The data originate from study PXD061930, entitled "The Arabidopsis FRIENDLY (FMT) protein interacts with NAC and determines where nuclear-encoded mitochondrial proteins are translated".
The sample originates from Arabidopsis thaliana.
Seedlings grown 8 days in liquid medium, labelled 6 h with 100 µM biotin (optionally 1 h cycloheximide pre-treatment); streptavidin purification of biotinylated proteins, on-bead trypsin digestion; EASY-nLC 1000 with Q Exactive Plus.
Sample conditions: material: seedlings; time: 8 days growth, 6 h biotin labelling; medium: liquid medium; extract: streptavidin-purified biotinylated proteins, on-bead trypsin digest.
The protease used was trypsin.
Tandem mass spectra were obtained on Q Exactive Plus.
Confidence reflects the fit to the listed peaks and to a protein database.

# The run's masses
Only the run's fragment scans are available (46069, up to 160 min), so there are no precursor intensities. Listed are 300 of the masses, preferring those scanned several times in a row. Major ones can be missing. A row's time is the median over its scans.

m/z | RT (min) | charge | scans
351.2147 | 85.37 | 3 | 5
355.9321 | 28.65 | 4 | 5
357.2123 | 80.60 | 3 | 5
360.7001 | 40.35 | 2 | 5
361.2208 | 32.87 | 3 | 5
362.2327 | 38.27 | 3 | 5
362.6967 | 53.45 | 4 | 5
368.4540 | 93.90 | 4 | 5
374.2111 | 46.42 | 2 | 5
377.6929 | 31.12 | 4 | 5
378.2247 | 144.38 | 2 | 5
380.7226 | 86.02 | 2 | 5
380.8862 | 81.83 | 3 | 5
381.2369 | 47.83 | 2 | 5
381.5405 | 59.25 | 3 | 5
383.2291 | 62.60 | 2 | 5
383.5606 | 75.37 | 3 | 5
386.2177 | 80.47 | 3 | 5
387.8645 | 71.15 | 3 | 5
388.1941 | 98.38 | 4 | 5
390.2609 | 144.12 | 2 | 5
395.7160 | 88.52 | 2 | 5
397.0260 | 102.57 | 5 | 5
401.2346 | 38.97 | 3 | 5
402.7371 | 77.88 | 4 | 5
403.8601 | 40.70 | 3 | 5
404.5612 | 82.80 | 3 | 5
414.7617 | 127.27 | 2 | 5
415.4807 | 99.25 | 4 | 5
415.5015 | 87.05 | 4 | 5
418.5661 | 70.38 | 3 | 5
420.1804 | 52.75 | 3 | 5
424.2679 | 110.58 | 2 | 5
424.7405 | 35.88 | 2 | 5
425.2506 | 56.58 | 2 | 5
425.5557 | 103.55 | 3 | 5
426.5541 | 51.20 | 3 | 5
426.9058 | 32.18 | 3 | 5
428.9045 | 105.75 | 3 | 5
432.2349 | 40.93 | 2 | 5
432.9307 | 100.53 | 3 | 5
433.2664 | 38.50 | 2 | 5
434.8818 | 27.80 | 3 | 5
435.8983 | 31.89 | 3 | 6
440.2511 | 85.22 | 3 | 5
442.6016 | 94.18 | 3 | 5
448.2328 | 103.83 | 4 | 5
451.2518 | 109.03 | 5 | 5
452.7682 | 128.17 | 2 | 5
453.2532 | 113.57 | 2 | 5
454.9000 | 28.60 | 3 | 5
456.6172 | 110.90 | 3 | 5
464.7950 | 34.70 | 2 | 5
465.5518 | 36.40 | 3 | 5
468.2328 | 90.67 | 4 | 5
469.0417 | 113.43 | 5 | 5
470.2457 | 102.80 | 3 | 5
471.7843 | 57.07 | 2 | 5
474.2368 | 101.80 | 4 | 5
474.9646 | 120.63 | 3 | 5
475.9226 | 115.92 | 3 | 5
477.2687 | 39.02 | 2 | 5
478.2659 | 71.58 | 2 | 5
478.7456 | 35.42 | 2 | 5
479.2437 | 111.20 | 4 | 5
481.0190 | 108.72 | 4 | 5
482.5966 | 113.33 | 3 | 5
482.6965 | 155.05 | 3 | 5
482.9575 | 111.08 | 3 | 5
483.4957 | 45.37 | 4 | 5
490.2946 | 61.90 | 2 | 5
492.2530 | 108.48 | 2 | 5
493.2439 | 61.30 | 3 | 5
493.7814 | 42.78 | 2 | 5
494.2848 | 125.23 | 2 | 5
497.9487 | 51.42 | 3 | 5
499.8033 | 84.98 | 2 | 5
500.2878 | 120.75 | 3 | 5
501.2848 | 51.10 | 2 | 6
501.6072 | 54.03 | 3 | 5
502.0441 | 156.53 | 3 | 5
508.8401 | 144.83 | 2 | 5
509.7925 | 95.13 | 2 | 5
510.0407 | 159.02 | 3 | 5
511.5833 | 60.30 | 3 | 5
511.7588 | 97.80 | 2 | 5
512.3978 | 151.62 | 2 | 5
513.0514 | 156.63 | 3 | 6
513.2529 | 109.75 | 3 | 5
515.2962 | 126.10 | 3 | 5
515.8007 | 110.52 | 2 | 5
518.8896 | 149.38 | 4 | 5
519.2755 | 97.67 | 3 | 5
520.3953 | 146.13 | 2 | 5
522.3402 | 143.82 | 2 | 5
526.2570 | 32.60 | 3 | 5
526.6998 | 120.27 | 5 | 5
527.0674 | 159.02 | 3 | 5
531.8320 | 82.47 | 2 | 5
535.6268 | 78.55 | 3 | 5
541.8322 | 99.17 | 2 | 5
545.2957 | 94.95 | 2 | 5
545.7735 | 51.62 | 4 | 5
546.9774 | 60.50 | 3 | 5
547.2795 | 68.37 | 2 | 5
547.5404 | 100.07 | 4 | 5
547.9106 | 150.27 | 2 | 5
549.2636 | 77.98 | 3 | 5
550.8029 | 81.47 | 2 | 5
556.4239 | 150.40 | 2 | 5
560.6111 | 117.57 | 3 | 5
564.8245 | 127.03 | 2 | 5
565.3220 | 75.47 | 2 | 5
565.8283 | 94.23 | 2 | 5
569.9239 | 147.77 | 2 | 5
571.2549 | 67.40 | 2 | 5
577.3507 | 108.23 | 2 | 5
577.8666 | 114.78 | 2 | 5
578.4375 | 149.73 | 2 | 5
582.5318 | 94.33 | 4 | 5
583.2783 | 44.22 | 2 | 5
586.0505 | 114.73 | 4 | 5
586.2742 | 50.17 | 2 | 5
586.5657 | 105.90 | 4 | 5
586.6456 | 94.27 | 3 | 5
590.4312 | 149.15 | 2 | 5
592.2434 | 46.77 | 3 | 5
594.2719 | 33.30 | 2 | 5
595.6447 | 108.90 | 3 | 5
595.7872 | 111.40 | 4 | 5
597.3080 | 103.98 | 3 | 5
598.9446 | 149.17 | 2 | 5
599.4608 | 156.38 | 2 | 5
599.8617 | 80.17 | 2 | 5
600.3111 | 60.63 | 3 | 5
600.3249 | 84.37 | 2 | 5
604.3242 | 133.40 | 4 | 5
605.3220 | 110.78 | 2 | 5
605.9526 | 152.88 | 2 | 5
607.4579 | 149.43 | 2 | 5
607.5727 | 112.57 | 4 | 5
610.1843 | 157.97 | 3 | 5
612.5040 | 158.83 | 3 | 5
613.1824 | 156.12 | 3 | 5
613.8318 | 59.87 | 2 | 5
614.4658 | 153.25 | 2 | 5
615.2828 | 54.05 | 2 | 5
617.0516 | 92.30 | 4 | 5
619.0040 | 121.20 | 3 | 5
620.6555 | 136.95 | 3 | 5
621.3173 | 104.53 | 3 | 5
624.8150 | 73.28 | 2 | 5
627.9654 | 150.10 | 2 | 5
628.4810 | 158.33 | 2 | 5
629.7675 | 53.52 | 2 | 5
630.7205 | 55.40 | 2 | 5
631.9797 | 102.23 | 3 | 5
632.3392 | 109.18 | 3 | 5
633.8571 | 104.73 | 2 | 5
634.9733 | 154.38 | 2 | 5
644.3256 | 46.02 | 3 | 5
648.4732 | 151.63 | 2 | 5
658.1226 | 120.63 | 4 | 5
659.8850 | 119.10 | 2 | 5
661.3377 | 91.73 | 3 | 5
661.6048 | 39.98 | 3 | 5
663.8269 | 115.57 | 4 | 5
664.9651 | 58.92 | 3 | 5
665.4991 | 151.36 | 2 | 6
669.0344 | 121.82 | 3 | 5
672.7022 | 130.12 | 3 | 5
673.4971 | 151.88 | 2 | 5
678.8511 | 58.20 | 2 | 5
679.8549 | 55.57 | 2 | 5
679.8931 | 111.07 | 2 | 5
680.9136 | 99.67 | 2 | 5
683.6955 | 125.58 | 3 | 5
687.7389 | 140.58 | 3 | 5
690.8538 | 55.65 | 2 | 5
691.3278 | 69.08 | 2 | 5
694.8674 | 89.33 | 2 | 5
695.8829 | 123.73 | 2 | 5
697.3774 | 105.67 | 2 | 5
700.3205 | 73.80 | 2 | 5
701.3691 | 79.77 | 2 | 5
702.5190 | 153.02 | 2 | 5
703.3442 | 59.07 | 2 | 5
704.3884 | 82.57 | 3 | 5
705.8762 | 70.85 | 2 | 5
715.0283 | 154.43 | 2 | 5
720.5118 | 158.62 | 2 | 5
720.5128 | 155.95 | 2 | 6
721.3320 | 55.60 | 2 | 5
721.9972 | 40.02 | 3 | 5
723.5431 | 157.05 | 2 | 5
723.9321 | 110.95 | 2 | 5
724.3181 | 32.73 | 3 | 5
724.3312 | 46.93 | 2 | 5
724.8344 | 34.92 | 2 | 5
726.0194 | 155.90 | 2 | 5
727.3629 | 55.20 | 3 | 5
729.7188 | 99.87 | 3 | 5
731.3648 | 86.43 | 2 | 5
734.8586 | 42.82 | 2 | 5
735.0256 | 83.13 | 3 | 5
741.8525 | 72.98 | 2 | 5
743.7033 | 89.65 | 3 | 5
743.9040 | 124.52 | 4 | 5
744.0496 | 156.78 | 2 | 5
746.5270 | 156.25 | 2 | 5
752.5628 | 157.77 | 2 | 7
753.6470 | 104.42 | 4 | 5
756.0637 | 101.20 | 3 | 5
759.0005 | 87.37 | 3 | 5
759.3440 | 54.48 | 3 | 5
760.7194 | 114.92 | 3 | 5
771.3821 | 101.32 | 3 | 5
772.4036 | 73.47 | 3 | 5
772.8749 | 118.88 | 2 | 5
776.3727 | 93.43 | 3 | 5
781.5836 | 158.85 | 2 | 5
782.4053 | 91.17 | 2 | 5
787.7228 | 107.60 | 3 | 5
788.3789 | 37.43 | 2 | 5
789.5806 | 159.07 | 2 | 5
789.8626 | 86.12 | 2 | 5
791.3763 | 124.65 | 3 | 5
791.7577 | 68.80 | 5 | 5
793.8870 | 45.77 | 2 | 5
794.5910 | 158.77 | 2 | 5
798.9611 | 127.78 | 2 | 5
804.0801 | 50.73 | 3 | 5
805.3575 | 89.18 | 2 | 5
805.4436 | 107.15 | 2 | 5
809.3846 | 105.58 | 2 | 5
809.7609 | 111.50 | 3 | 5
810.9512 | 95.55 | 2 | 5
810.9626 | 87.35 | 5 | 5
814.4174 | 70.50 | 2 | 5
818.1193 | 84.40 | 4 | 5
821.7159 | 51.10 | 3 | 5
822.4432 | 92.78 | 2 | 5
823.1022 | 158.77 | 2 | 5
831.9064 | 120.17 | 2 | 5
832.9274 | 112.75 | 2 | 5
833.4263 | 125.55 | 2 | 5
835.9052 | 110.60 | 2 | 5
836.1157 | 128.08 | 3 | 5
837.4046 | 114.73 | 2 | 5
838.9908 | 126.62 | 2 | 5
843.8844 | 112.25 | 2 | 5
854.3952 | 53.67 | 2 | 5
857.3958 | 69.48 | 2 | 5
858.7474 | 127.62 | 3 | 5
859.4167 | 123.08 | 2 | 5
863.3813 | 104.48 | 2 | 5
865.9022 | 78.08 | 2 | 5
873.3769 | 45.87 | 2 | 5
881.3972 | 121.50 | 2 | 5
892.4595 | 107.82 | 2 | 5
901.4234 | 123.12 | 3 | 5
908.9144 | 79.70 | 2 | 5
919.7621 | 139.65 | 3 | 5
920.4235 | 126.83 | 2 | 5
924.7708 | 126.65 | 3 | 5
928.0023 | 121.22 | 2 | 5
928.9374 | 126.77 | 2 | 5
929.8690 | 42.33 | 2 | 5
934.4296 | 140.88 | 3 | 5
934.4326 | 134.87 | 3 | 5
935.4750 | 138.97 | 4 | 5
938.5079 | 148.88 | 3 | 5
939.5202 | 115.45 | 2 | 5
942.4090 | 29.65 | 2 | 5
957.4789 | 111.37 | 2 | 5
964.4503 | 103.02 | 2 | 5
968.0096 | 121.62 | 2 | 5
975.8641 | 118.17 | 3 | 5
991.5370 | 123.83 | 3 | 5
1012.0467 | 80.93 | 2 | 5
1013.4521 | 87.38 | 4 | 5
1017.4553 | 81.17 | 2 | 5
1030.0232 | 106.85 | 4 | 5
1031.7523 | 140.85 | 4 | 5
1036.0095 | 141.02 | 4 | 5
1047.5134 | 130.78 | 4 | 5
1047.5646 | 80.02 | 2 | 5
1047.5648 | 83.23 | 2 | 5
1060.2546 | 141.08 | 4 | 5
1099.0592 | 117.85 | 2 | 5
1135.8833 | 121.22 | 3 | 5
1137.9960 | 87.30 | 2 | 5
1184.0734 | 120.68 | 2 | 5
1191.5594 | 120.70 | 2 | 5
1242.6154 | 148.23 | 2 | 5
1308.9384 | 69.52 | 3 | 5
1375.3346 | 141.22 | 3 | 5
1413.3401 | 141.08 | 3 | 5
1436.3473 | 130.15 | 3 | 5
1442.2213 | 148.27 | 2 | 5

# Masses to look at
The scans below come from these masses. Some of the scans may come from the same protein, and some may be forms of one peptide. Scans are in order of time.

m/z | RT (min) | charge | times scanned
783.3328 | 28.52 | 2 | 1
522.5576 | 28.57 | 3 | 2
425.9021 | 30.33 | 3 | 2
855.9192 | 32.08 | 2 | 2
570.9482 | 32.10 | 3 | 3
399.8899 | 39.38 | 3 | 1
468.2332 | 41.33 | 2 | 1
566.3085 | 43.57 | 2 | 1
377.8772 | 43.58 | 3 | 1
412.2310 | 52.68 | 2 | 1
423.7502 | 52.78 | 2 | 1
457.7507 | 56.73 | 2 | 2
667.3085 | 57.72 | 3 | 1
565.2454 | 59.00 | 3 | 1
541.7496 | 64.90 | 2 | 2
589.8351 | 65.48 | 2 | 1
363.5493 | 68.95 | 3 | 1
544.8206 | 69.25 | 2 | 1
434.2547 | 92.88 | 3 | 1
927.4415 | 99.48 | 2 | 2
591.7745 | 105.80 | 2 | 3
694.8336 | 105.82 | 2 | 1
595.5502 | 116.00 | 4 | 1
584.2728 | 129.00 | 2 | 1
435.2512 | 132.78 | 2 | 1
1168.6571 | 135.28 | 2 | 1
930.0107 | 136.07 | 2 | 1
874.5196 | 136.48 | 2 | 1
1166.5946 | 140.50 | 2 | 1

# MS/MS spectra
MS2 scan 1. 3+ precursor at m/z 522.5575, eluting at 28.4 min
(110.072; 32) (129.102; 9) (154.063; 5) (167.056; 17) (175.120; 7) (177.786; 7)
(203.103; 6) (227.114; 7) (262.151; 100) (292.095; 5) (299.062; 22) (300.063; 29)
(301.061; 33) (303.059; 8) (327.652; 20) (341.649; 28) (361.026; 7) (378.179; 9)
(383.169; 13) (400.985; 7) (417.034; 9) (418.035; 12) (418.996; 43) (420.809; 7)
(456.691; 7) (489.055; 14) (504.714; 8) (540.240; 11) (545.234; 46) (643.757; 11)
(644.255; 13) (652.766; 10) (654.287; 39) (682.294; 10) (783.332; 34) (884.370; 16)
ID: SREGDHTENYDSR, 99%
Source protein: Auxilin-related protein 2 (At4g12770, Q0WQ57) (or a close relative)
Peak identities:
y(1)+: 175.12
y(2)+: 262.15
y(4)+: 540.24
y(5)+: 654.29
y(5)++: 327.65
y(7)+: 884.37
b(5)+: 545.23
b(6)+: 682.29
b(6)++: 341.65
b(7)+: 783.33
b(8)++: 456.69
b(11)++: 652.77
b(2)-NH3+: 227.11
b(7)-H2O++: 383.17
b(9)-H2O++: 504.71
b(11)-H2O++: 643.76
b(11)-NH3++: 644.26
imm(H): 110.07

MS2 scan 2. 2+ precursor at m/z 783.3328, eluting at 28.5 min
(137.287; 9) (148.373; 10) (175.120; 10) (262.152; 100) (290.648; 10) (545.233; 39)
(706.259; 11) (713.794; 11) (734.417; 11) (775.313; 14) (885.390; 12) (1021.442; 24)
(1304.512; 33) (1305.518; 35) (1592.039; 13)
The same neutral mass as scan 1, at another charge and at about the same time. The peaks in common include that scan's b(5)+, y(1)+ and y(2)+.
ID: SREGDHTENYDSR, 90%
Source protein: Auxilin-related protein 2 (At4g12770, Q0WQ57) (or a close relative)
Peak identities:
y(1)+: 175.12
y(2)+: 262.15
y(8)+: 1021.44
b(5)+: 545.23
b(11)+: 1304.51
y(11)-NH3+: 1305.52

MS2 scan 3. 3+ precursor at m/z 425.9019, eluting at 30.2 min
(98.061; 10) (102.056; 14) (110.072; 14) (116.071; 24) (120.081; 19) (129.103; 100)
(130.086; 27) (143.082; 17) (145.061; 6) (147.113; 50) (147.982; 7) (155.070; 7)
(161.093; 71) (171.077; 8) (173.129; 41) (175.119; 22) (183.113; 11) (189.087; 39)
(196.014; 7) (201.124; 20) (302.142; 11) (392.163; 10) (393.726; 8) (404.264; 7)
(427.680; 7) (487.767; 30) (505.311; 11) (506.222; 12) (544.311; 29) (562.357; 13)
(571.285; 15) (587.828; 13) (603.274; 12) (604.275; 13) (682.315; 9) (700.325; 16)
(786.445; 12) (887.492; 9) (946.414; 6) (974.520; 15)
ID: TSLSTSHSSLKK, 99%
Source protein: Uncharacterized protein (At1g24160, A0A654EEG3)
Peak identities:
y(1)+: 147.11
y(5)+: 562.36
y(7)+: 786.45
y(7)++: 393.73
y(8)+: 887.49
y(9)+: 974.52
y(9)++: 487.77
y(10)++: 544.31
y(11)++: 587.83
b(2)+: 189.09
y(1)-H2O+: 129.10
y(1)-NH3+: 130.09
b(2)-H2O+: 171.08
a(2)+: 161.09
internal SL-CO: 173.13
internal SL-H2O: 183.11
internal SL: 201.12
imm(H): 110.07

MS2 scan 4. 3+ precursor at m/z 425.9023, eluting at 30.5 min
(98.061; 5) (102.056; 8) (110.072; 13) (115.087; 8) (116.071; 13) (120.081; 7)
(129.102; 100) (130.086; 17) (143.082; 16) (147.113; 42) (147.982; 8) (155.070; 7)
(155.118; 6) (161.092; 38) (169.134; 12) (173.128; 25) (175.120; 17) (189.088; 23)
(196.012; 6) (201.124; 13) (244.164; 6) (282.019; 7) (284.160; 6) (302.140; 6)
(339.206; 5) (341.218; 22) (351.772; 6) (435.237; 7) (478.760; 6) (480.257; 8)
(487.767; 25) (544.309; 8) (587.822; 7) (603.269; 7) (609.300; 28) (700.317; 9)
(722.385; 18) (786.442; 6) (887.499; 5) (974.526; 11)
The same precursor as scan 3 and at about the same time. Recurring here: scan 3's b(2)+, y(1)+, y(7)+, y(8)+, y(9)+, y(9)++, y(10)++ and y(11)++.
ID: TSLSTSHSSLKK, 99%
Source protein: Uncharacterized protein (At1g24160, A0A654EEG3)
Peak identities:
y(1)+: 147.11
y(7)+: 786.44
y(8)+: 887.50
y(9)+: 974.53
y(9)++: 487.77
y(10)++: 544.31
y(11)++: 587.82
b(2)+: 189.09
y(1)-H2O+: 129.10
y(1)-NH3+: 130.09
y(9)-H2O++: 478.76
b(3)-H2O+: 284.16
a(2)+: 161.09
imm(H): 110.07

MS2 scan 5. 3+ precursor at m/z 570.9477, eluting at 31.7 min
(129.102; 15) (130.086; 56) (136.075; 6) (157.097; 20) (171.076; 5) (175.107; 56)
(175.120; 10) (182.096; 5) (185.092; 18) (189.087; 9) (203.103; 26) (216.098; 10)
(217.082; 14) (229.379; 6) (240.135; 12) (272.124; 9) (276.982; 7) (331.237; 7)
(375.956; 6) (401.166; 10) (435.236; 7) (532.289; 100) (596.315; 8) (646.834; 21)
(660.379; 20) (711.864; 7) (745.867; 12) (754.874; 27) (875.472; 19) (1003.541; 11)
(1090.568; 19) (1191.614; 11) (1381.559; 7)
ID: TTSETTSQSQKPPYR, 99%
Source protein: Auxilin-related protein 2 (At4g12770, Q0WQ57)
Peak identities:
y(1)+: 175.12
y(3)+: 435.24
y(4)+: 532.29
y(5)+: 660.38
y(7)+: 875.47
y(8)+: 1003.54
y(9)+: 1090.57
y(10)+: 1191.61
y(10)++: 596.32
y(11)++: 646.83
y(13)++: 754.87
b(2)+: 203.10
y(13)-H2O++: 745.87
b(2)-H2O+: 185.09
b(3)-H2O+: 272.12
b(4)-H2O+: 401.17
a(2)+: 175.11
internal TS-H2O: 171.08
internal TS: 189.09
internal SQ: 216.10
internal SE: 217.08
imm(Y): 136.08

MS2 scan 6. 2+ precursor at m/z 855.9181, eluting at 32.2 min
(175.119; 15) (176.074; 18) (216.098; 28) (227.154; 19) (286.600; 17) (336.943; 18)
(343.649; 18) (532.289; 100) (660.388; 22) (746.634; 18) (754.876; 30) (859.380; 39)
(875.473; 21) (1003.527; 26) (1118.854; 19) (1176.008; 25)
Same neutral mass as scan 5, at another charge. Recurring here: scan 5's y(1)+, y(4)+, y(5)+, y(7)+, y(8)+ and y(13)++.
ID: TTSETTSQSQKPPYR, 90%
Source protein: Auxilin-related protein 2 (At4g12770, Q0WQ57)
Peak identities:
y(1)+: 175.12
y(4)+: 532.29
y(5)+: 660.39
y(7)+: 875.47
y(8)+: 1003.53
y(13)++: 754.88
internal SQ: 216.10

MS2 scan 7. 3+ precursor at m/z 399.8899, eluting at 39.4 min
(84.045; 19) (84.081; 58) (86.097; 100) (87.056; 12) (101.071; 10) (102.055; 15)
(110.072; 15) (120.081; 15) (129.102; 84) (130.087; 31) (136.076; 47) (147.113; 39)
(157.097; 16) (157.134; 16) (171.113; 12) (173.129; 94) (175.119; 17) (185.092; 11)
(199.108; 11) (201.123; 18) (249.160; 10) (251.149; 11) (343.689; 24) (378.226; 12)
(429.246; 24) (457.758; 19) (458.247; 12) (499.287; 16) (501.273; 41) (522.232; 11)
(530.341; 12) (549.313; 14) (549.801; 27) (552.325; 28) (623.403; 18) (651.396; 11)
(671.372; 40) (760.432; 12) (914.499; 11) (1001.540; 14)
ID: VPSGPTENLRK, 99%
Source protein: Auxilin-related protein 2 (At4g12770, Q0WQ57)
Peak identities:
y(1)+: 147.11
y(4)+: 530.34
y(6)+: 760.43
y(7)++: 429.25
y(8)+: 914.50
y(8)++: 457.76
y(9)+: 1001.54
y(9)++: 501.27
y(10)++: 549.80
y(1)-H2O+: 129.10
y(1)-NH3+: 130.09
imm(E-H2O): 84.05
imm(K-NH3): 84.08
imm(L/I): 86.10
imm(N): 87.06
imm(E): 102.06

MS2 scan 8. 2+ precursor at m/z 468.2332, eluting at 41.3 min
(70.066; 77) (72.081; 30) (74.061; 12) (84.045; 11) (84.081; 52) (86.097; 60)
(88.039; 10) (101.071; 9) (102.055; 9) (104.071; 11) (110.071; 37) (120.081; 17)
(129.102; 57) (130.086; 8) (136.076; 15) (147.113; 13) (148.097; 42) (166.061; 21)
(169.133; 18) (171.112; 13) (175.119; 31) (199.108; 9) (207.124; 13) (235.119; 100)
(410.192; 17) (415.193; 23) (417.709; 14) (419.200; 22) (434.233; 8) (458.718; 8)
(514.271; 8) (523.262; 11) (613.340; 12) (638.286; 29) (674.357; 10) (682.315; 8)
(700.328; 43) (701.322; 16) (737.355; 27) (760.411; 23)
ID: TPVN(deam)NYAR, 98%
Source protein: Protein SPIRAL1 (SPR1, Q9SJW3)
Peak identities:
y(1)+: 175.12
y(4)+: 523.26
y(5)+: 638.29
y(6)+: 737.36
y(7)++: 417.71
b(2)+: 199.11
a(1)+: 74.06
a(2)+: 171.11
imm(P): 70.07
imm(V): 72.08
imm(Y): 136.08

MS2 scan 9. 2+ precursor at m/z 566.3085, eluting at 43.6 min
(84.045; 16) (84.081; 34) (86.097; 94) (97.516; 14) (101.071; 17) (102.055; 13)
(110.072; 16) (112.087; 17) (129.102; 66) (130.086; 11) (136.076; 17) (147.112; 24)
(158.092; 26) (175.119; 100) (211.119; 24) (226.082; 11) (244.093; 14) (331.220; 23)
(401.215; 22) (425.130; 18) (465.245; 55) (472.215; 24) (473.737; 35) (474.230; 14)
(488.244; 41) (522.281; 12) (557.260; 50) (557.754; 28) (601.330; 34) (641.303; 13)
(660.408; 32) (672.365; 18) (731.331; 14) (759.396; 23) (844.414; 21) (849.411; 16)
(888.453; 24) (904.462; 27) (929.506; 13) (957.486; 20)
ID: AREDSATILR, 99%
Source protein: Protein CELLULOSE SYNTHASE INTERACTIVE 1 (CSI1, F4IIM1)
Peak identities:
y(1)+: 175.12
y(6)+: 660.41
y(8)+: 904.46
b(4)+: 472.22
b(7)+: 731.33
b(8)+: 844.41
y(1)-NH3+: 158.09
y(9)-NH3++: 522.28
b(2)-NH3+: 211.12
imm(E-H2O): 84.05
imm(L/I): 86.10
imm(E): 102.06
imm(R-NH3): 112.09
Probable second peptide in the scan: QDESALSPER (2+), giving b(2)+ 244.09, y(3)+ 401.22, y(4)+ 488.24, y(5)+ 601.33, y(6)+ 672.37, y(7)+ 759.40

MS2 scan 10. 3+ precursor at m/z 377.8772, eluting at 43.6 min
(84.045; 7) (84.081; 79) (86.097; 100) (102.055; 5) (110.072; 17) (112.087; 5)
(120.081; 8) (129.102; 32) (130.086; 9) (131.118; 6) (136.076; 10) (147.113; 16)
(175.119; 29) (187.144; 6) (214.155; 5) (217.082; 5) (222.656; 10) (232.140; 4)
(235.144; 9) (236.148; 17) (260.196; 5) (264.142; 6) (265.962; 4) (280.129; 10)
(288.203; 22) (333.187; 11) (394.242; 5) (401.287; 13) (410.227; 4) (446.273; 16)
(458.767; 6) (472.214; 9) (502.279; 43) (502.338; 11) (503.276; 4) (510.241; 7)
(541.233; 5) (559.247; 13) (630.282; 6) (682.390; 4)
ID: AREDSATILR, 98%
Source protein: Protein CELLULOSE SYNTHASE INTERACTIVE 1 (CSI1, F4IIM1)
Peak identities:
y(1)+: 175.12
y(2)+: 288.20
y(3)+: 401.29
y(4)+: 502.34
b(4)+: 472.21
b(5)+: 559.25
b(5)++: 280.13
b(6)+: 630.28
b(5)-H2O+: 541.23
imm(E-H2O): 84.05
imm(L/I): 86.10
imm(E): 102.06
imm(R-NH3): 112.09

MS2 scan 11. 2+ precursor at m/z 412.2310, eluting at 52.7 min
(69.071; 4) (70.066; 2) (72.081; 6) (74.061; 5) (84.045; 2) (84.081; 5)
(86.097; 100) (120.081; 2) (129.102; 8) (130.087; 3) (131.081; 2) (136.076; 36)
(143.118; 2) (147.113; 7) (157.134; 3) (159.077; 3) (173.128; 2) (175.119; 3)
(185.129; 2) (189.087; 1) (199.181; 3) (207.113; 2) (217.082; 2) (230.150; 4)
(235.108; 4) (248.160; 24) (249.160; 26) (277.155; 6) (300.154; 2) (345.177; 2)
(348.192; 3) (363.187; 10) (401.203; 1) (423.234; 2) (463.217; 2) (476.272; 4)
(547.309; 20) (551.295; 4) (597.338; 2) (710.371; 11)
ID: IYAIDTK, 99%
Source protein: Selenium-binding protein 1 (SBP1, O23264) (or a close relative)
Peak identities:
y(1)+: 147.11
y(2)+: 248.16
y(3)+: 363.19
y(4)+: 476.27
y(5)+: 547.31
y(6)+: 710.37
b(2)+: 277.16
b(3)+: 348.19
y(1)-H2O+: 129.10
y(1)-NH3+: 130.09
y(2)-H2O+: 230.15
y(3)-H2O+: 345.18
a(2)+: 249.16
internal AI-CO: 157.13
internal AI: 185.13
internal DT-CO: 189.09
internal YA-CO: 207.11
internal DT: 217.08
internal YA: 235.11
internal AID: 300.15
internal AIDT: 401.20
internal YAID: 463.22
imm(T): 74.06
imm(K-NH3): 84.08
imm(L/I): 86.10
imm(Y): 136.08

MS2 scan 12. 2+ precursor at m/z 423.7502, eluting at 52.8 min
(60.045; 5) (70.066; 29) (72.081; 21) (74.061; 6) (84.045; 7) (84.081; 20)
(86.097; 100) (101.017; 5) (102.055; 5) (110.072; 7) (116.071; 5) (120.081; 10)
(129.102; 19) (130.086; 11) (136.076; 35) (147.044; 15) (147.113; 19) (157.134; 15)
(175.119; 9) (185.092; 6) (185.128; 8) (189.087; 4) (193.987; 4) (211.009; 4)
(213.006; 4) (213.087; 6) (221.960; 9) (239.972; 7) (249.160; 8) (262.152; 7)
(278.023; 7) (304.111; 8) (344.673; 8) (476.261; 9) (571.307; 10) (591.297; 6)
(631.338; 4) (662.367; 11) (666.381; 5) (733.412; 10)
ID: IALSSVEK, 65%
Source protein: hypothetical protein (At5g53310, A0A178UGH0), if the peptide is right
Peak identities:
y(1)+: 147.11
y(6)+: 662.37
y(7)+: 733.41
b(2)+: 185.13
y(1)-H2O+: 129.10
y(1)-NH3+: 130.09
a(2)+: 157.13
imm(S): 60.05
imm(V): 72.08
imm(E-H2O): 84.05
imm(K-NH3): 84.08
imm(L/I): 86.10
imm(E): 102.06

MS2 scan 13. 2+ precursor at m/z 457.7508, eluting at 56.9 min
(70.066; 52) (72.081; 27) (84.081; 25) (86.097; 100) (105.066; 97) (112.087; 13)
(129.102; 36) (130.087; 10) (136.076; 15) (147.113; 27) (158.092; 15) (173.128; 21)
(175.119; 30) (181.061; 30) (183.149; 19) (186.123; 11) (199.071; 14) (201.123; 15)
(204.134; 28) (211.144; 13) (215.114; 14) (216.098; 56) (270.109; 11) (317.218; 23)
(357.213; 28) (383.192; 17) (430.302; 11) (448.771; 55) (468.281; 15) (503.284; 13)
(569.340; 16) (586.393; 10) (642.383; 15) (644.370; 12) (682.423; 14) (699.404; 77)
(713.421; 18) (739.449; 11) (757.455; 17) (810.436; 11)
ID: SQGPDLLGK, 99%
Source protein: Glutathione S-transferase F9 (GSTF9, O80852) (or a close relative)
Peak identities:
y(1)+: 147.11
y(2)+: 204.13
y(3)+: 317.22
y(4)+: 430.30
y(6)+: 642.38
y(7)+: 699.40
b(2)+: 216.10
y(1)-H2O+: 129.10
y(1)-NH3+: 130.09
y(2)-H2O+: 186.12
y(8)-NH3+: 810.44
b(2)-NH3+: 199.07
internal GPD: 270.11
internal GPDL: 383.19
imm(P): 70.07
imm(K-NH3): 84.08
imm(L/I): 86.10
Probable second peptide in the scan: RLEVALGR (2+), giving y(1)+ 175.12, b(5)+ 569.34, y(6)+ 644.37, b(6)+ 682.42, b(7)+ 739.45, y(7)+ 757.46

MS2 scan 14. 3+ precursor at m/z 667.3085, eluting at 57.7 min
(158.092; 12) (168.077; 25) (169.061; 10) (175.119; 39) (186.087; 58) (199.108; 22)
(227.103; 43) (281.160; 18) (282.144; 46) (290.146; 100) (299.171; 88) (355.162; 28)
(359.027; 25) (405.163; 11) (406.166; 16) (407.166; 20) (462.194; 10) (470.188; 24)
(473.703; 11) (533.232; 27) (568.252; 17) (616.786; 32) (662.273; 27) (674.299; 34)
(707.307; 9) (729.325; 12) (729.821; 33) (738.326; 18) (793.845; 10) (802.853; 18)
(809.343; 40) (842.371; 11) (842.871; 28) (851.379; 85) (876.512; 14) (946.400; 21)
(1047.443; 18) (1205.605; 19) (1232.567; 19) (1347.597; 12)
ID: QGLPEQN(deam)GKTHFEAGDDR, 99%
Source protein: Photosystem I reaction center subunit V, chloroplastic (PSAG, Q9S7N7)
Peak identities:
y(1)+: 175.12
y(2)+: 290.15
y(4)+: 462.19
y(5)+: 533.23
y(6)+: 662.27
y(7)+: 809.34
y(8)+: 946.40
y(8)++: 473.70
y(9)+: 1047.44
y(11)+: 1232.57
y(11)++: 616.79
y(12)+: 1347.60
y(12)++: 674.30
y(13)++: 738.33
y(14)++: 802.85
y(15)++: 851.38
b(2)+: 186.09
b(3)+: 299.17
y(13)-H2O++: 729.33
y(13)-NH3++: 729.82
y(14)-H2O++: 793.85
y(15)-H2O++: 842.37
y(15)-NH3++: 842.87
b(2)-H2O+: 168.08
b(2)-NH3+: 169.06
b(3)-H2O+: 281.16
b(3)-NH3+: 282.14
a(2)+: 158.09
internal PE-CO: 199.11
internal PE: 227.10
internal PEQ: 355.16
internal PEQN(deam): 470.19

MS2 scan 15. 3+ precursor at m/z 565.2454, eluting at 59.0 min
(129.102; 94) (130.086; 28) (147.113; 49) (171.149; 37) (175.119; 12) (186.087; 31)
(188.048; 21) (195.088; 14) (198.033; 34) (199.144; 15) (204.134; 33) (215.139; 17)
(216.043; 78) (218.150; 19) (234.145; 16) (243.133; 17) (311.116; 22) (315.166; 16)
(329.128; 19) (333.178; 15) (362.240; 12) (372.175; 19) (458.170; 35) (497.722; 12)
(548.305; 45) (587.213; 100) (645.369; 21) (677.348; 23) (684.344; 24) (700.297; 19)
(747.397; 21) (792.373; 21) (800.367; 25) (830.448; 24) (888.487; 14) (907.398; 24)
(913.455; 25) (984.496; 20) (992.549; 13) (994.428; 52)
ID: unassigned

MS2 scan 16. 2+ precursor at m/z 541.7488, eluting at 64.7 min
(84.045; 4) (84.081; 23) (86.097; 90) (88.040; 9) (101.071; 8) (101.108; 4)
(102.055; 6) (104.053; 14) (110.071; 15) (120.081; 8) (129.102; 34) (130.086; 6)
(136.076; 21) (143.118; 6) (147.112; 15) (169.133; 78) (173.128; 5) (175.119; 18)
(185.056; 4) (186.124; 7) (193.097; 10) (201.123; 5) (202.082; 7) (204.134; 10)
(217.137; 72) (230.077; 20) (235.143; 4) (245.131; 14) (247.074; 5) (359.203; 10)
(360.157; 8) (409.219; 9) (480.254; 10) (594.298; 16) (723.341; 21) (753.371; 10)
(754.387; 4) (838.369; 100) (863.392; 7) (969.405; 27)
ID: LMDENASFR, 99%
Source protein: Uncharacterized protein (At1g24160, A0A654EEG3)
Peak identities:
y(1)+: 175.12
y(3)+: 409.22
y(4)+: 480.25
y(5)+: 594.30
y(6)+: 723.34
y(7)+: 838.37
y(8)+: 969.41
b(2)+: 245.13
b(3)+: 360.16
a(2)+: 217.14
internal MD: 247.07
imm(E-H2O): 84.05
imm(L/I): 86.10
imm(D): 88.04
imm(E): 102.06
imm(M): 104.05
imm(F): 120.08

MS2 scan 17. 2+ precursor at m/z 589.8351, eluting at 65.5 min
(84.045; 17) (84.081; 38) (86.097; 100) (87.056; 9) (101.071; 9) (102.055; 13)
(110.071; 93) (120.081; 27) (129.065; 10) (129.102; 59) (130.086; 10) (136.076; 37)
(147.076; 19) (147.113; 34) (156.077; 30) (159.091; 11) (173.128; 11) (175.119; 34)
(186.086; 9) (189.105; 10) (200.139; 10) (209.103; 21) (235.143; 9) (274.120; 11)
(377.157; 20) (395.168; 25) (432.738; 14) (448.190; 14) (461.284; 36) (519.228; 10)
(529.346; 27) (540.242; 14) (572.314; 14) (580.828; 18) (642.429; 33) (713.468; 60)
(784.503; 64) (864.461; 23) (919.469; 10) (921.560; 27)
ID: EQHAAIAALVR, 99%
Source protein: Protein CELLULOSE SYNTHASE INTERACTIVE 1 (CSI1, F4IIM1)
Peak identities:
y(1)+: 175.12
y(5)+: 529.35
y(6)+: 642.43
y(7)+: 713.47
y(8)+: 784.50
y(9)+: 921.56
y(9)++: 461.28
b(3)+: 395.17
b(3)-H2O+: 377.16
b(4)-H2O+: 448.19
b(5)-H2O+: 519.23
a(1)+: 102.06
prec-H2O++: 580.83
internal HA: 209.10
imm(E-H2O): 84.05
imm(L/I): 86.10
imm(Q): 101.07
imm(H): 110.07

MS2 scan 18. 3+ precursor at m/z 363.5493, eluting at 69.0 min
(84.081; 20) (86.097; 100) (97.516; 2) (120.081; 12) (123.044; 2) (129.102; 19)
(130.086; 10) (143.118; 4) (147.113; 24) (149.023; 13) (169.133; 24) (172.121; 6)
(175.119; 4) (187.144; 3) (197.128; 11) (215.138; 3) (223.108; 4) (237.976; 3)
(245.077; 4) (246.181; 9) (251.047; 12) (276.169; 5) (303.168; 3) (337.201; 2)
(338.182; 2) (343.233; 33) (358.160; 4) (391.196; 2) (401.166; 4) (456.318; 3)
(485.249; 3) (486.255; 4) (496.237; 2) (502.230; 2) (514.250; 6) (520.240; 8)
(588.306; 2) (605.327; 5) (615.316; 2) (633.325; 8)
ID: FKDEIIPVK, 99%
Source protein: 3-ketoacyl-CoA thiolase 2, peroxisomal (PED1, Q56WD9)
Peak identities:
y(1)+: 147.11
y(2)+: 246.18
y(3)+: 343.23
y(3)++: 172.12
y(4)+: 456.32
b(2)+: 276.17
b(3)+: 391.20
b(4)+: 520.24
b(5)+: 633.33
y(1)-H2O+: 129.10
y(1)-NH3+: 130.09
b(4)-H2O+: 502.23
b(5)-H2O+: 615.32
a(5)+: 605.33
internal PV-CO: 169.13
internal PV: 197.13
internal DE: 245.08
internal DEI: 358.16
internal KDEI: 486.26
imm(K-NH3): 84.08
imm(L/I): 86.10
imm(F): 120.08

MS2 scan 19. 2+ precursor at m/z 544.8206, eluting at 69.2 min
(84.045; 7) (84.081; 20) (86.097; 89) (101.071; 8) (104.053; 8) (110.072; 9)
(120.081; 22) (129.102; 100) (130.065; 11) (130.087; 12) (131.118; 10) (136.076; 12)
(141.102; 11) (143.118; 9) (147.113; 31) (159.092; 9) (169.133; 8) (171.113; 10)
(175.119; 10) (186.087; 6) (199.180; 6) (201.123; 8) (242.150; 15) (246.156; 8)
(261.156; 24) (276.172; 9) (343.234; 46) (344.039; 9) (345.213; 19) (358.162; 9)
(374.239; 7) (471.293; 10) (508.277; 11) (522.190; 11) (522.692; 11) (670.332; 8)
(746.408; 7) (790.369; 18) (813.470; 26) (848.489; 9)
Same neutral mass as scan 18, at another charge and at about the same time. The peaks in common include that scan's b(2)+, y(1)+ and y(3)+.
ID: FKDEIIPVK, 99%
Source protein: 3-ketoacyl-CoA thiolase 2, peroxisomal (PED1, Q56WD9)
Peak identities:
y(1)+: 147.11
y(3)+: 343.23
y(7)+: 813.47
y(8)++: 471.29
b(2)+: 276.17
b(6)+: 746.41
y(1)-H2O+: 129.10
y(1)-NH3+: 130.09
internal DEI: 358.16
imm(E-H2O): 84.05
imm(K-NH3): 84.08
imm(L/I): 86.10
imm(F): 120.08

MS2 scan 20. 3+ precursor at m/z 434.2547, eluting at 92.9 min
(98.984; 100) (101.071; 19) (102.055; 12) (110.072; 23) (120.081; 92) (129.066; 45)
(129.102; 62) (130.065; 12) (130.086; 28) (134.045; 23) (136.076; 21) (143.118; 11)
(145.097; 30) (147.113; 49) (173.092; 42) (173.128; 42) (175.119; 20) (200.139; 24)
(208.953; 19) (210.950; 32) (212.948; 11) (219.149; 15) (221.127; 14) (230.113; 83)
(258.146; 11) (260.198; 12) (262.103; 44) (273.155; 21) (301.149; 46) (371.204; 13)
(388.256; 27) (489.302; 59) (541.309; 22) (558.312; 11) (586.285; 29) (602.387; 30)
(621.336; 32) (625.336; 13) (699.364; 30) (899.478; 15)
ID: KGEVDGLLTGALK, 99%
Source protein: Protein CELLULOSE SYNTHASE INTERACTIVE 1 (CSI1, F4IIM1)
Peak identities:
y(1)+: 147.11
y(2)+: 260.20
y(4)+: 388.26
y(5)+: 489.30
y(6)+: 602.39
y(11)++: 558.31
b(6)+: 586.29
b(7)+: 699.36
y(1)-H2O+: 129.10
y(1)-NH3+: 130.09
internal TGA: 230.11
imm(E): 102.06

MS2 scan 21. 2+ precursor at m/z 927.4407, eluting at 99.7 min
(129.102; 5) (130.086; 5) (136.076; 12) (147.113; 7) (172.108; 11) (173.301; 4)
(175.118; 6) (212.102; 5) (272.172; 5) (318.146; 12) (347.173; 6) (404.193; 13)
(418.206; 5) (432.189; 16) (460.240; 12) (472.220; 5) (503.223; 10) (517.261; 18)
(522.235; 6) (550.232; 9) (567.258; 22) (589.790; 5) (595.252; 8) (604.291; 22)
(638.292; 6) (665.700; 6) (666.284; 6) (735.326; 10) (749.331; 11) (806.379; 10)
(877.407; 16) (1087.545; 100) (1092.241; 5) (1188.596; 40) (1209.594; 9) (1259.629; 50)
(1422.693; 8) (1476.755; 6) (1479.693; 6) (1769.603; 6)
ID: YGGPGYATPLAAMSGPSEK, 99%
Source protein: Selenium-binding protein 1 (SBP1, O23264)
Peak identities:
y(1)+: 147.11
y(4)+: 460.24
y(5)+: 517.26
y(6)+: 604.29
y(7)+: 735.33
y(8)+: 806.38
y(9)+: 877.41
y(11)+: 1087.55
y(12)+: 1188.60
y(13)+: 1259.63
y(14)+: 1422.69
y(15)+: 1479.69
b(5)+: 432.19
b(6)+: 595.25
b(7)+: 666.28
y(1)-H2O+: 129.10
y(1)-NH3+: 130.09
b(8)-H2O+: 749.33
a(5)+: 404.19
a(6)+: 567.26
a(7)+: 638.29
internal GGP: 212.10
internal PGY: 318.15
imm(Y): 136.08

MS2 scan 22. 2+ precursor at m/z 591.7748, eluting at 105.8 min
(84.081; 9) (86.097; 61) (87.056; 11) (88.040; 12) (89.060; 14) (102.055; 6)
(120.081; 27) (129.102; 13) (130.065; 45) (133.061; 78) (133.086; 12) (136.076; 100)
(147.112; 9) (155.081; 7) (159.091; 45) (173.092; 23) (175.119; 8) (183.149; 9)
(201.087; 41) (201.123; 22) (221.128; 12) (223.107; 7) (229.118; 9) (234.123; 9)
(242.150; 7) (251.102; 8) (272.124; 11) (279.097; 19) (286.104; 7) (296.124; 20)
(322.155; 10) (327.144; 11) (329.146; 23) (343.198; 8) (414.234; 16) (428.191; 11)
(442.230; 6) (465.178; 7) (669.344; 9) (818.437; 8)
ID: unknown

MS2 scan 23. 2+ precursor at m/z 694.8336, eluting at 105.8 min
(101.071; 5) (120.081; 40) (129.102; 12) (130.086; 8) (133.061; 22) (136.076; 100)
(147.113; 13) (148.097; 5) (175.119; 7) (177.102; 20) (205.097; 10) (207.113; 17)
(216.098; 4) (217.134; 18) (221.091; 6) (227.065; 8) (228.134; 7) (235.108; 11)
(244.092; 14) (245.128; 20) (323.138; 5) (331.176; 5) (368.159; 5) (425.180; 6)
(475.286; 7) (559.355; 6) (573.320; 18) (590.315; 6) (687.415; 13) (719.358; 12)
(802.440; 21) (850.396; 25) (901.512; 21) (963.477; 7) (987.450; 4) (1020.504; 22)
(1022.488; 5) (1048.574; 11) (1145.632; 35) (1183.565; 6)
ID: GFYGLMEDTQVK via the M+1 peak, 99%
Source protein: Uncharacterized protein (At1g24160, A0A654EEG3)
Peak identities:
y(1)+: 147.11
y(4)+: 475.29
y(5)+: 590.32
y(6)+: 719.36
y(7)+: 850.40
y(8)+: 963.48
y(9)+: 1020.50
y(10)+: 1183.57
b(2)+: 205.10
b(3)+: 368.16
b(4)+: 425.18
y(1)-H2O+: 129.10
y(1)-NH3+: 130.09
a(2)+: 177.10
internal YG: 221.09
internal QV: 228.13
imm(Q): 101.07
imm(F): 120.08
imm(Y): 136.08

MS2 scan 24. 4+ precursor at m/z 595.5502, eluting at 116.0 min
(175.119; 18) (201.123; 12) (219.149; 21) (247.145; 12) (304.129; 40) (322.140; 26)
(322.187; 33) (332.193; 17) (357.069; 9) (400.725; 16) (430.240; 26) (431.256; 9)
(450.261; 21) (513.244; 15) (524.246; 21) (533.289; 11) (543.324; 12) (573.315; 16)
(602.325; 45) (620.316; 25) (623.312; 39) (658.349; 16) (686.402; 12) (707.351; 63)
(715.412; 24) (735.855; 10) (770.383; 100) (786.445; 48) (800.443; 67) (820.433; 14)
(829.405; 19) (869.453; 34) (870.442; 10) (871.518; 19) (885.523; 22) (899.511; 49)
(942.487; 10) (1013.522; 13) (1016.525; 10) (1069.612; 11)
ID: FLHDPSKDTGFVGSALSSNMIR, 90%
Source protein: Selenium-binding protein 1 (SBP1, O23264)
Peak identities:
y(1)+: 175.12
y(4)+: 533.29
y(5)+: 620.32
y(6)+: 707.35
y(7)+: 820.43
b(4)+: 513.24
b(14)-H2O++: 735.86
Probable second peptide in the scan: RPATFLNVVALGNVGAGK (3+), giving y(4)+ 332.19, b(5)+ 573.32, y(7)+ 602.33, b(6)+ 686.40, y(8)+ 715.41, y(9)+ 786.45, b(7)+ 800.44, b(8)+ 899.51, b(10)+ 1069.61

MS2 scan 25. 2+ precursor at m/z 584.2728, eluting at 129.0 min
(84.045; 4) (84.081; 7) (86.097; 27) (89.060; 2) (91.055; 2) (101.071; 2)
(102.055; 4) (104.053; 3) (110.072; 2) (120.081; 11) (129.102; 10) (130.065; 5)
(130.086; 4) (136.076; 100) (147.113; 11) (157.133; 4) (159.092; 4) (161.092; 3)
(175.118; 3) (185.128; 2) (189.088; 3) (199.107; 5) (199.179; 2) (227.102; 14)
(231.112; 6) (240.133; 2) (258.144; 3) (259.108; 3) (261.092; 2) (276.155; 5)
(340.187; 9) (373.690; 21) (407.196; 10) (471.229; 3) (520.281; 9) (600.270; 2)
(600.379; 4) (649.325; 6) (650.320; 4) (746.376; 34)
ID: (pyro)-QFYPEIMEK, 99%
Source protein: Selenium-binding protein 1 (SBP1, O23264) (or a close relative)
Peak identities:
y(1)+: 147.11
y(2)+: 276.16
y(3)+: 407.20
y(4)+: 520.28
y(5)+: 649.33
y(6)+: 746.38
y(6)++: 373.69
b(2)+: 259.11
y(1)-H2O+: 129.10
y(1)-NH3+: 130.09
y(2)-H2O+: 258.14
a(1)+: 84.05
a(2)+: 231.11
internal PE-CO: 199.11
internal PE: 227.10
internal ME: 261.09
internal PEI: 340.19
internal PEIM: 471.23
internal PEIME: 600.27
imm(K-NH3): 84.08
imm(L/I): 86.10
imm(Q): 101.07
imm(E): 102.06
imm(M): 104.05
imm(F): 120.08
imm(Y): 136.08

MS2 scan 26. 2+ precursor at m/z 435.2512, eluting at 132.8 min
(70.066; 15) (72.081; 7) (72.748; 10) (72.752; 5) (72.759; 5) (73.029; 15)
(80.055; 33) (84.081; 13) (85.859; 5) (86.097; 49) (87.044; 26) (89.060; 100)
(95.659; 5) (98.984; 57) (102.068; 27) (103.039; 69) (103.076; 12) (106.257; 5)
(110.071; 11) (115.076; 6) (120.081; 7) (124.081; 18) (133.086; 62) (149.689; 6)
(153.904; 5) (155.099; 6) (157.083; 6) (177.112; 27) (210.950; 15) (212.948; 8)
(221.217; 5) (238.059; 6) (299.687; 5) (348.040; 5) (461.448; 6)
ID: unassigned

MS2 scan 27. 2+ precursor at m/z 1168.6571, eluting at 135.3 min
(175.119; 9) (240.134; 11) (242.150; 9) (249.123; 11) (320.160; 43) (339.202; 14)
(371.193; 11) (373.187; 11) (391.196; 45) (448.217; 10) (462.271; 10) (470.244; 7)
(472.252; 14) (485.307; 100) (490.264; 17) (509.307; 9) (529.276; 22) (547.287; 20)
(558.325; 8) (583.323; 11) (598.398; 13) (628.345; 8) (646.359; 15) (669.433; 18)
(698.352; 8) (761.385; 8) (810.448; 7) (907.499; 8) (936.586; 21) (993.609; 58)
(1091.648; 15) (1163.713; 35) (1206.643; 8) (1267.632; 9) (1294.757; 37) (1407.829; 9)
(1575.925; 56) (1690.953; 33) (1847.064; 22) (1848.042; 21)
ID: TFAAVGVDPAIMGIGPAVAIPAAVK, 99%
Source protein: 3-ketoacyl-CoA thiolase 2, peroxisomal (PED1, Q56WD9)
Peak identities:
y(5)+: 485.31
y(6)+: 598.40
y(7)+: 669.43
y(10)+: 936.59
y(11)+: 993.61
y(13)+: 1163.71
y(14)+: 1294.76
y(15)+: 1407.83
y(17)+: 1575.93
y(18)+: 1690.95
b(2)+: 249.12
b(3)+: 320.16
b(4)+: 391.20
b(5)+: 490.26
b(6)+: 547.29
b(7)+: 646.36
b(8)+: 761.39
b(4)-H2O+: 373.19
b(5)-H2O+: 472.25
b(6)-H2O+: 529.28
b(7)-H2O+: 628.35
a(5)+: 462.27
internal PAA: 240.13
internal AAV: 242.15
internal IGPA: 339.20
internal VGVD: 371.19
internal PAIMG: 470.24
internal PAIMGI: 583.32

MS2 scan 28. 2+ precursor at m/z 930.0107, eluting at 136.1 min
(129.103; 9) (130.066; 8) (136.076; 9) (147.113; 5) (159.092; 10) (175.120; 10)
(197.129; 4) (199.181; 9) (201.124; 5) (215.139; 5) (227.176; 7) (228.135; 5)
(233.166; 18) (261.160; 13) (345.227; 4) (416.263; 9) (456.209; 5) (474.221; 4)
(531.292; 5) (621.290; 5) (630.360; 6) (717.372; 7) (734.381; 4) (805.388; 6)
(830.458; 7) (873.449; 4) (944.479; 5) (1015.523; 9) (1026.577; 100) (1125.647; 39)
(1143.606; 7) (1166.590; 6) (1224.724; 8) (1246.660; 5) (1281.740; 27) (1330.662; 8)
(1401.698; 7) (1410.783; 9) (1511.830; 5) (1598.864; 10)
ID: IFSTEGVVPVLWDQLR, 99%
Source protein: Protein CELLULOSE SYNTHASE INTERACTIVE 1 (CSI1, F4IIM1)
Peak identities:
y(1)+: 175.12
y(3)+: 416.26
y(4)+: 531.29
y(5)+: 717.37
y(6)+: 830.46
y(8)+: 1026.58
y(9)+: 1125.65
y(10)+: 1224.72
y(11)+: 1281.74
y(12)+: 1410.78
y(13)+: 1511.83
y(14)+: 1598.86
b(2)+: 261.16
b(7)+: 734.38
a(2)+: 233.17
internal VP: 197.13
imm(W): 159.09
Probable second peptide in the scan: FPTLASDIAAAANEALER (2+), giving y(8)+ 873.45, y(9)+ 944.48, y(10)+ 1015.52, y(13)+ 1330.66, y(14)+ 1401.70

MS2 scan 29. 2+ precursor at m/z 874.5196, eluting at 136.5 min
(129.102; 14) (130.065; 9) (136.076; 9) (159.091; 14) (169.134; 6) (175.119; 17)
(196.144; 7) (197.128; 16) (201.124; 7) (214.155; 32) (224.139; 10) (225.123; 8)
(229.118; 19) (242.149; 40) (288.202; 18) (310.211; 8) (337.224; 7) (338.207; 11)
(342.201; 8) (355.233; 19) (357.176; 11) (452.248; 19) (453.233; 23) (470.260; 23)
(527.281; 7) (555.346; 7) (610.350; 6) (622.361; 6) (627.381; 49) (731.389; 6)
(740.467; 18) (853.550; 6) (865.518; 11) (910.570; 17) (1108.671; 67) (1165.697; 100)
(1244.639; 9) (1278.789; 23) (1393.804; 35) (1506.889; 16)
ID: QLIDLGPTGLLPLEIR, 99%
Source protein: Selenium-binding protein 1 (SBP1, O23264)
Peak identities:
y(1)+: 175.12
y(2)+: 288.20
y(5)+: 627.38
y(6)+: 740.47
y(7)+: 853.55
y(8)+: 910.57
y(10)+: 1108.67
y(11)+: 1165.70
y(13)+: 1393.80
y(14)+: 1506.89
b(2)+: 242.15
b(3)+: 355.23
b(4)+: 470.26
y(5)-NH3+: 610.35
b(2)-H2O+: 224.14
b(2)-NH3+: 225.12
b(3)-H2O+: 337.22
b(3)-NH3+: 338.21
b(4)-H2O+: 452.25
b(4)-NH3+: 453.23
b(6)-H2O+: 622.36
a(2)+: 214.16
prec-H2O++: 865.52
internal ID-CO: 201.12
internal ID: 229.12
internal LID: 342.20

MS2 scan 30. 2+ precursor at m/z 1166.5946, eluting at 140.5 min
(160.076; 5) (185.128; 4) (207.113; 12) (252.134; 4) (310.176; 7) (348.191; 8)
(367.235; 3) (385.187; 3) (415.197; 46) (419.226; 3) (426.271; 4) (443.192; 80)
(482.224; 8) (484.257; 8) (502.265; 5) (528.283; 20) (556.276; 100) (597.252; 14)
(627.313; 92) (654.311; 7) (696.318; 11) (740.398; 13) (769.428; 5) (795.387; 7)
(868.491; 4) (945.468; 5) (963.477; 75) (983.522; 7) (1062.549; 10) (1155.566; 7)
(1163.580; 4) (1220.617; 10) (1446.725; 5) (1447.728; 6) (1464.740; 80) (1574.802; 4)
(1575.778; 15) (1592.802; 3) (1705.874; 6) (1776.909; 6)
ID: (pyro)-QPAYLALQPFGTVPAVVDGDYK, 99%
Source protein: Glutathione S-transferase F9 (GSTF9, O80852)
Peak identities:
y(2)+: 310.18
y(4)+: 482.22
y(5)+: 597.25
y(6)+: 696.32
y(7)+: 795.39
y(9)+: 963.48
y(10)+: 1062.55
y(12)+: 1220.62
y(14)+: 1464.74
y(15)+: 1592.80
y(16)+: 1705.87
y(17)+: 1776.91
b(4)+: 443.19
b(5)+: 556.28
b(6)+: 627.31
b(7)+: 740.40
y(9)-H2O+: 945.47
y(14)-H2O+: 1446.73
y(15)-NH3+: 1575.78
a(3)+: 252.13
a(4)+: 415.20
a(5)+: 528.28
internal LA: 185.13
internal AYL: 348.19
internal VPAV: 367.24
internal AYLA: 419.23
internal LALQ: 426.27
internal PFGTV: 502.27
y(14)-H2O+ M+1: 1447.73

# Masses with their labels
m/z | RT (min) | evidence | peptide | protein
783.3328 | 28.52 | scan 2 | SREGDHTENYDSR | At4g12770 (or a close relative)
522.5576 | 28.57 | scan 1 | SREGDHTENYDSR | At4g12770 (or a close relative)
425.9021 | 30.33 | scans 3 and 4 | TSLSTSHSSLKK | Uncharacterized protein (A0A654EEG3)
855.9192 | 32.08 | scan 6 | TTSETTSQSQKPPYR | At4g12770
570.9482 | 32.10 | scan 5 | TTSETTSQSQKPPYR | At4g12770
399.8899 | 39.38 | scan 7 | VPSGPTENLRK | At4g12770
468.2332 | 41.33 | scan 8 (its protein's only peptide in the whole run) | TPVN(deam)NYAR | SPR1 (rests on one peptide)
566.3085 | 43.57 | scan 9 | AREDSATILR | CSI1
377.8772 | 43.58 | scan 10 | AREDSATILR | CSI1
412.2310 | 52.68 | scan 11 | IYAIDTK | SBP1 (or a close relative)
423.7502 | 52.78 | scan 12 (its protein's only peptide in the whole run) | IALSSVEK (uncertain) | hypothetical protein (A0A178UGH0), if the peptide is right (rests on one peptide)
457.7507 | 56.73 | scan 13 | SQGPDLLGK | GSTF9 (or a close relative)
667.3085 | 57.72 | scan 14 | QGLPEQN(deam)GKTHFEAGDDR | PSAG
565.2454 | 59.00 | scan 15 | unknown | -
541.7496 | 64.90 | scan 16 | LMDENASFR | Uncharacterized protein (A0A654EEG3)
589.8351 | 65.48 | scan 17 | EQHAAIAALVR | CSI1
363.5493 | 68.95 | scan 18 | FKDEIIPVK | PED1
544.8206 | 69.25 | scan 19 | FKDEIIPVK | PED1
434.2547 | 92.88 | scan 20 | KGEVDGLLTGALK | CSI1
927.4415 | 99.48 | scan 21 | YGGPGYATPLAAMSGPSEK | SBP1
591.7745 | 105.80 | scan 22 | unknown | -
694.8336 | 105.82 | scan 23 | GFYGLMEDTQVK via the M+1 peak | Uncharacterized protein (A0A654EEG3)
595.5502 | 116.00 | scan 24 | FLHDPSKDTGFVGSALSSNMIR | SBP1
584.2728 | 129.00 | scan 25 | (pyro)-QFYPEIMEK | SBP1 (or a close relative)
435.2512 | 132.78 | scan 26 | unknown | -
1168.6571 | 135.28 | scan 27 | TFAAVGVDPAIMGIGPAVAIPAAVK | PED1
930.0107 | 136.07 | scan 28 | IFSTEGVVPVLWDQLR | CSI1
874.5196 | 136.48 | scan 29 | QLIDLGPTGLLPLEIR | SBP1
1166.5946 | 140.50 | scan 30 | (pyro)-QPAYLALQPFGTVPAVVDGDYK | GSTF9

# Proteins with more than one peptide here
- Scans 1, 2, 5, 6 and 7: 3 peptides of Auxilin-related protein 2 (At4g12770, Q0WQ57). These scans cover residues 206-220, 486-498 and 708-718 of its 891 residues. 1 of the peptides could also come from a close relative.
- Scans 3, 4, 16 and 23: 3 peptides of Uncharacterized protein (At1g24160, A0A654EEG3). These scans cover residues 15-26, 102-110 and 340-351 of its 540 residues.
- Scans 9, 10, 17, 20 and 28: 4 peptides of Protein CELLULOSE SYNTHASE INTERACTIVE 1 (CSI1, F4IIM1). These scans cover residues 187-202, 207-219, 551-560 and 1339-1349 of its 2150 residues.
- Scans 11, 21, 24, 25 and 29: 5 peptides of Selenium-binding protein 1 (SBP1, O23264). These scans cover residues 24-42, 121-127, 257-294 and 430-438 of its 490 residues. 2 of the peptides could also come from a close relative.
- Scans 13 and 30: 2 peptides of Glutathione S-transferase F9 (GSTF9, O80852). These scans cover residues 41-62 and 79-87 of its 215 residues. 1 of the peptides could also come from a close relative.
- Scans 18, 19 and 27: 2 peptides of 3-ketoacyl-CoA thiolase 2, peroxisomal (PED1, Q56WD9). These scans cover residues 234-242 and 322-346 of its 462 residues.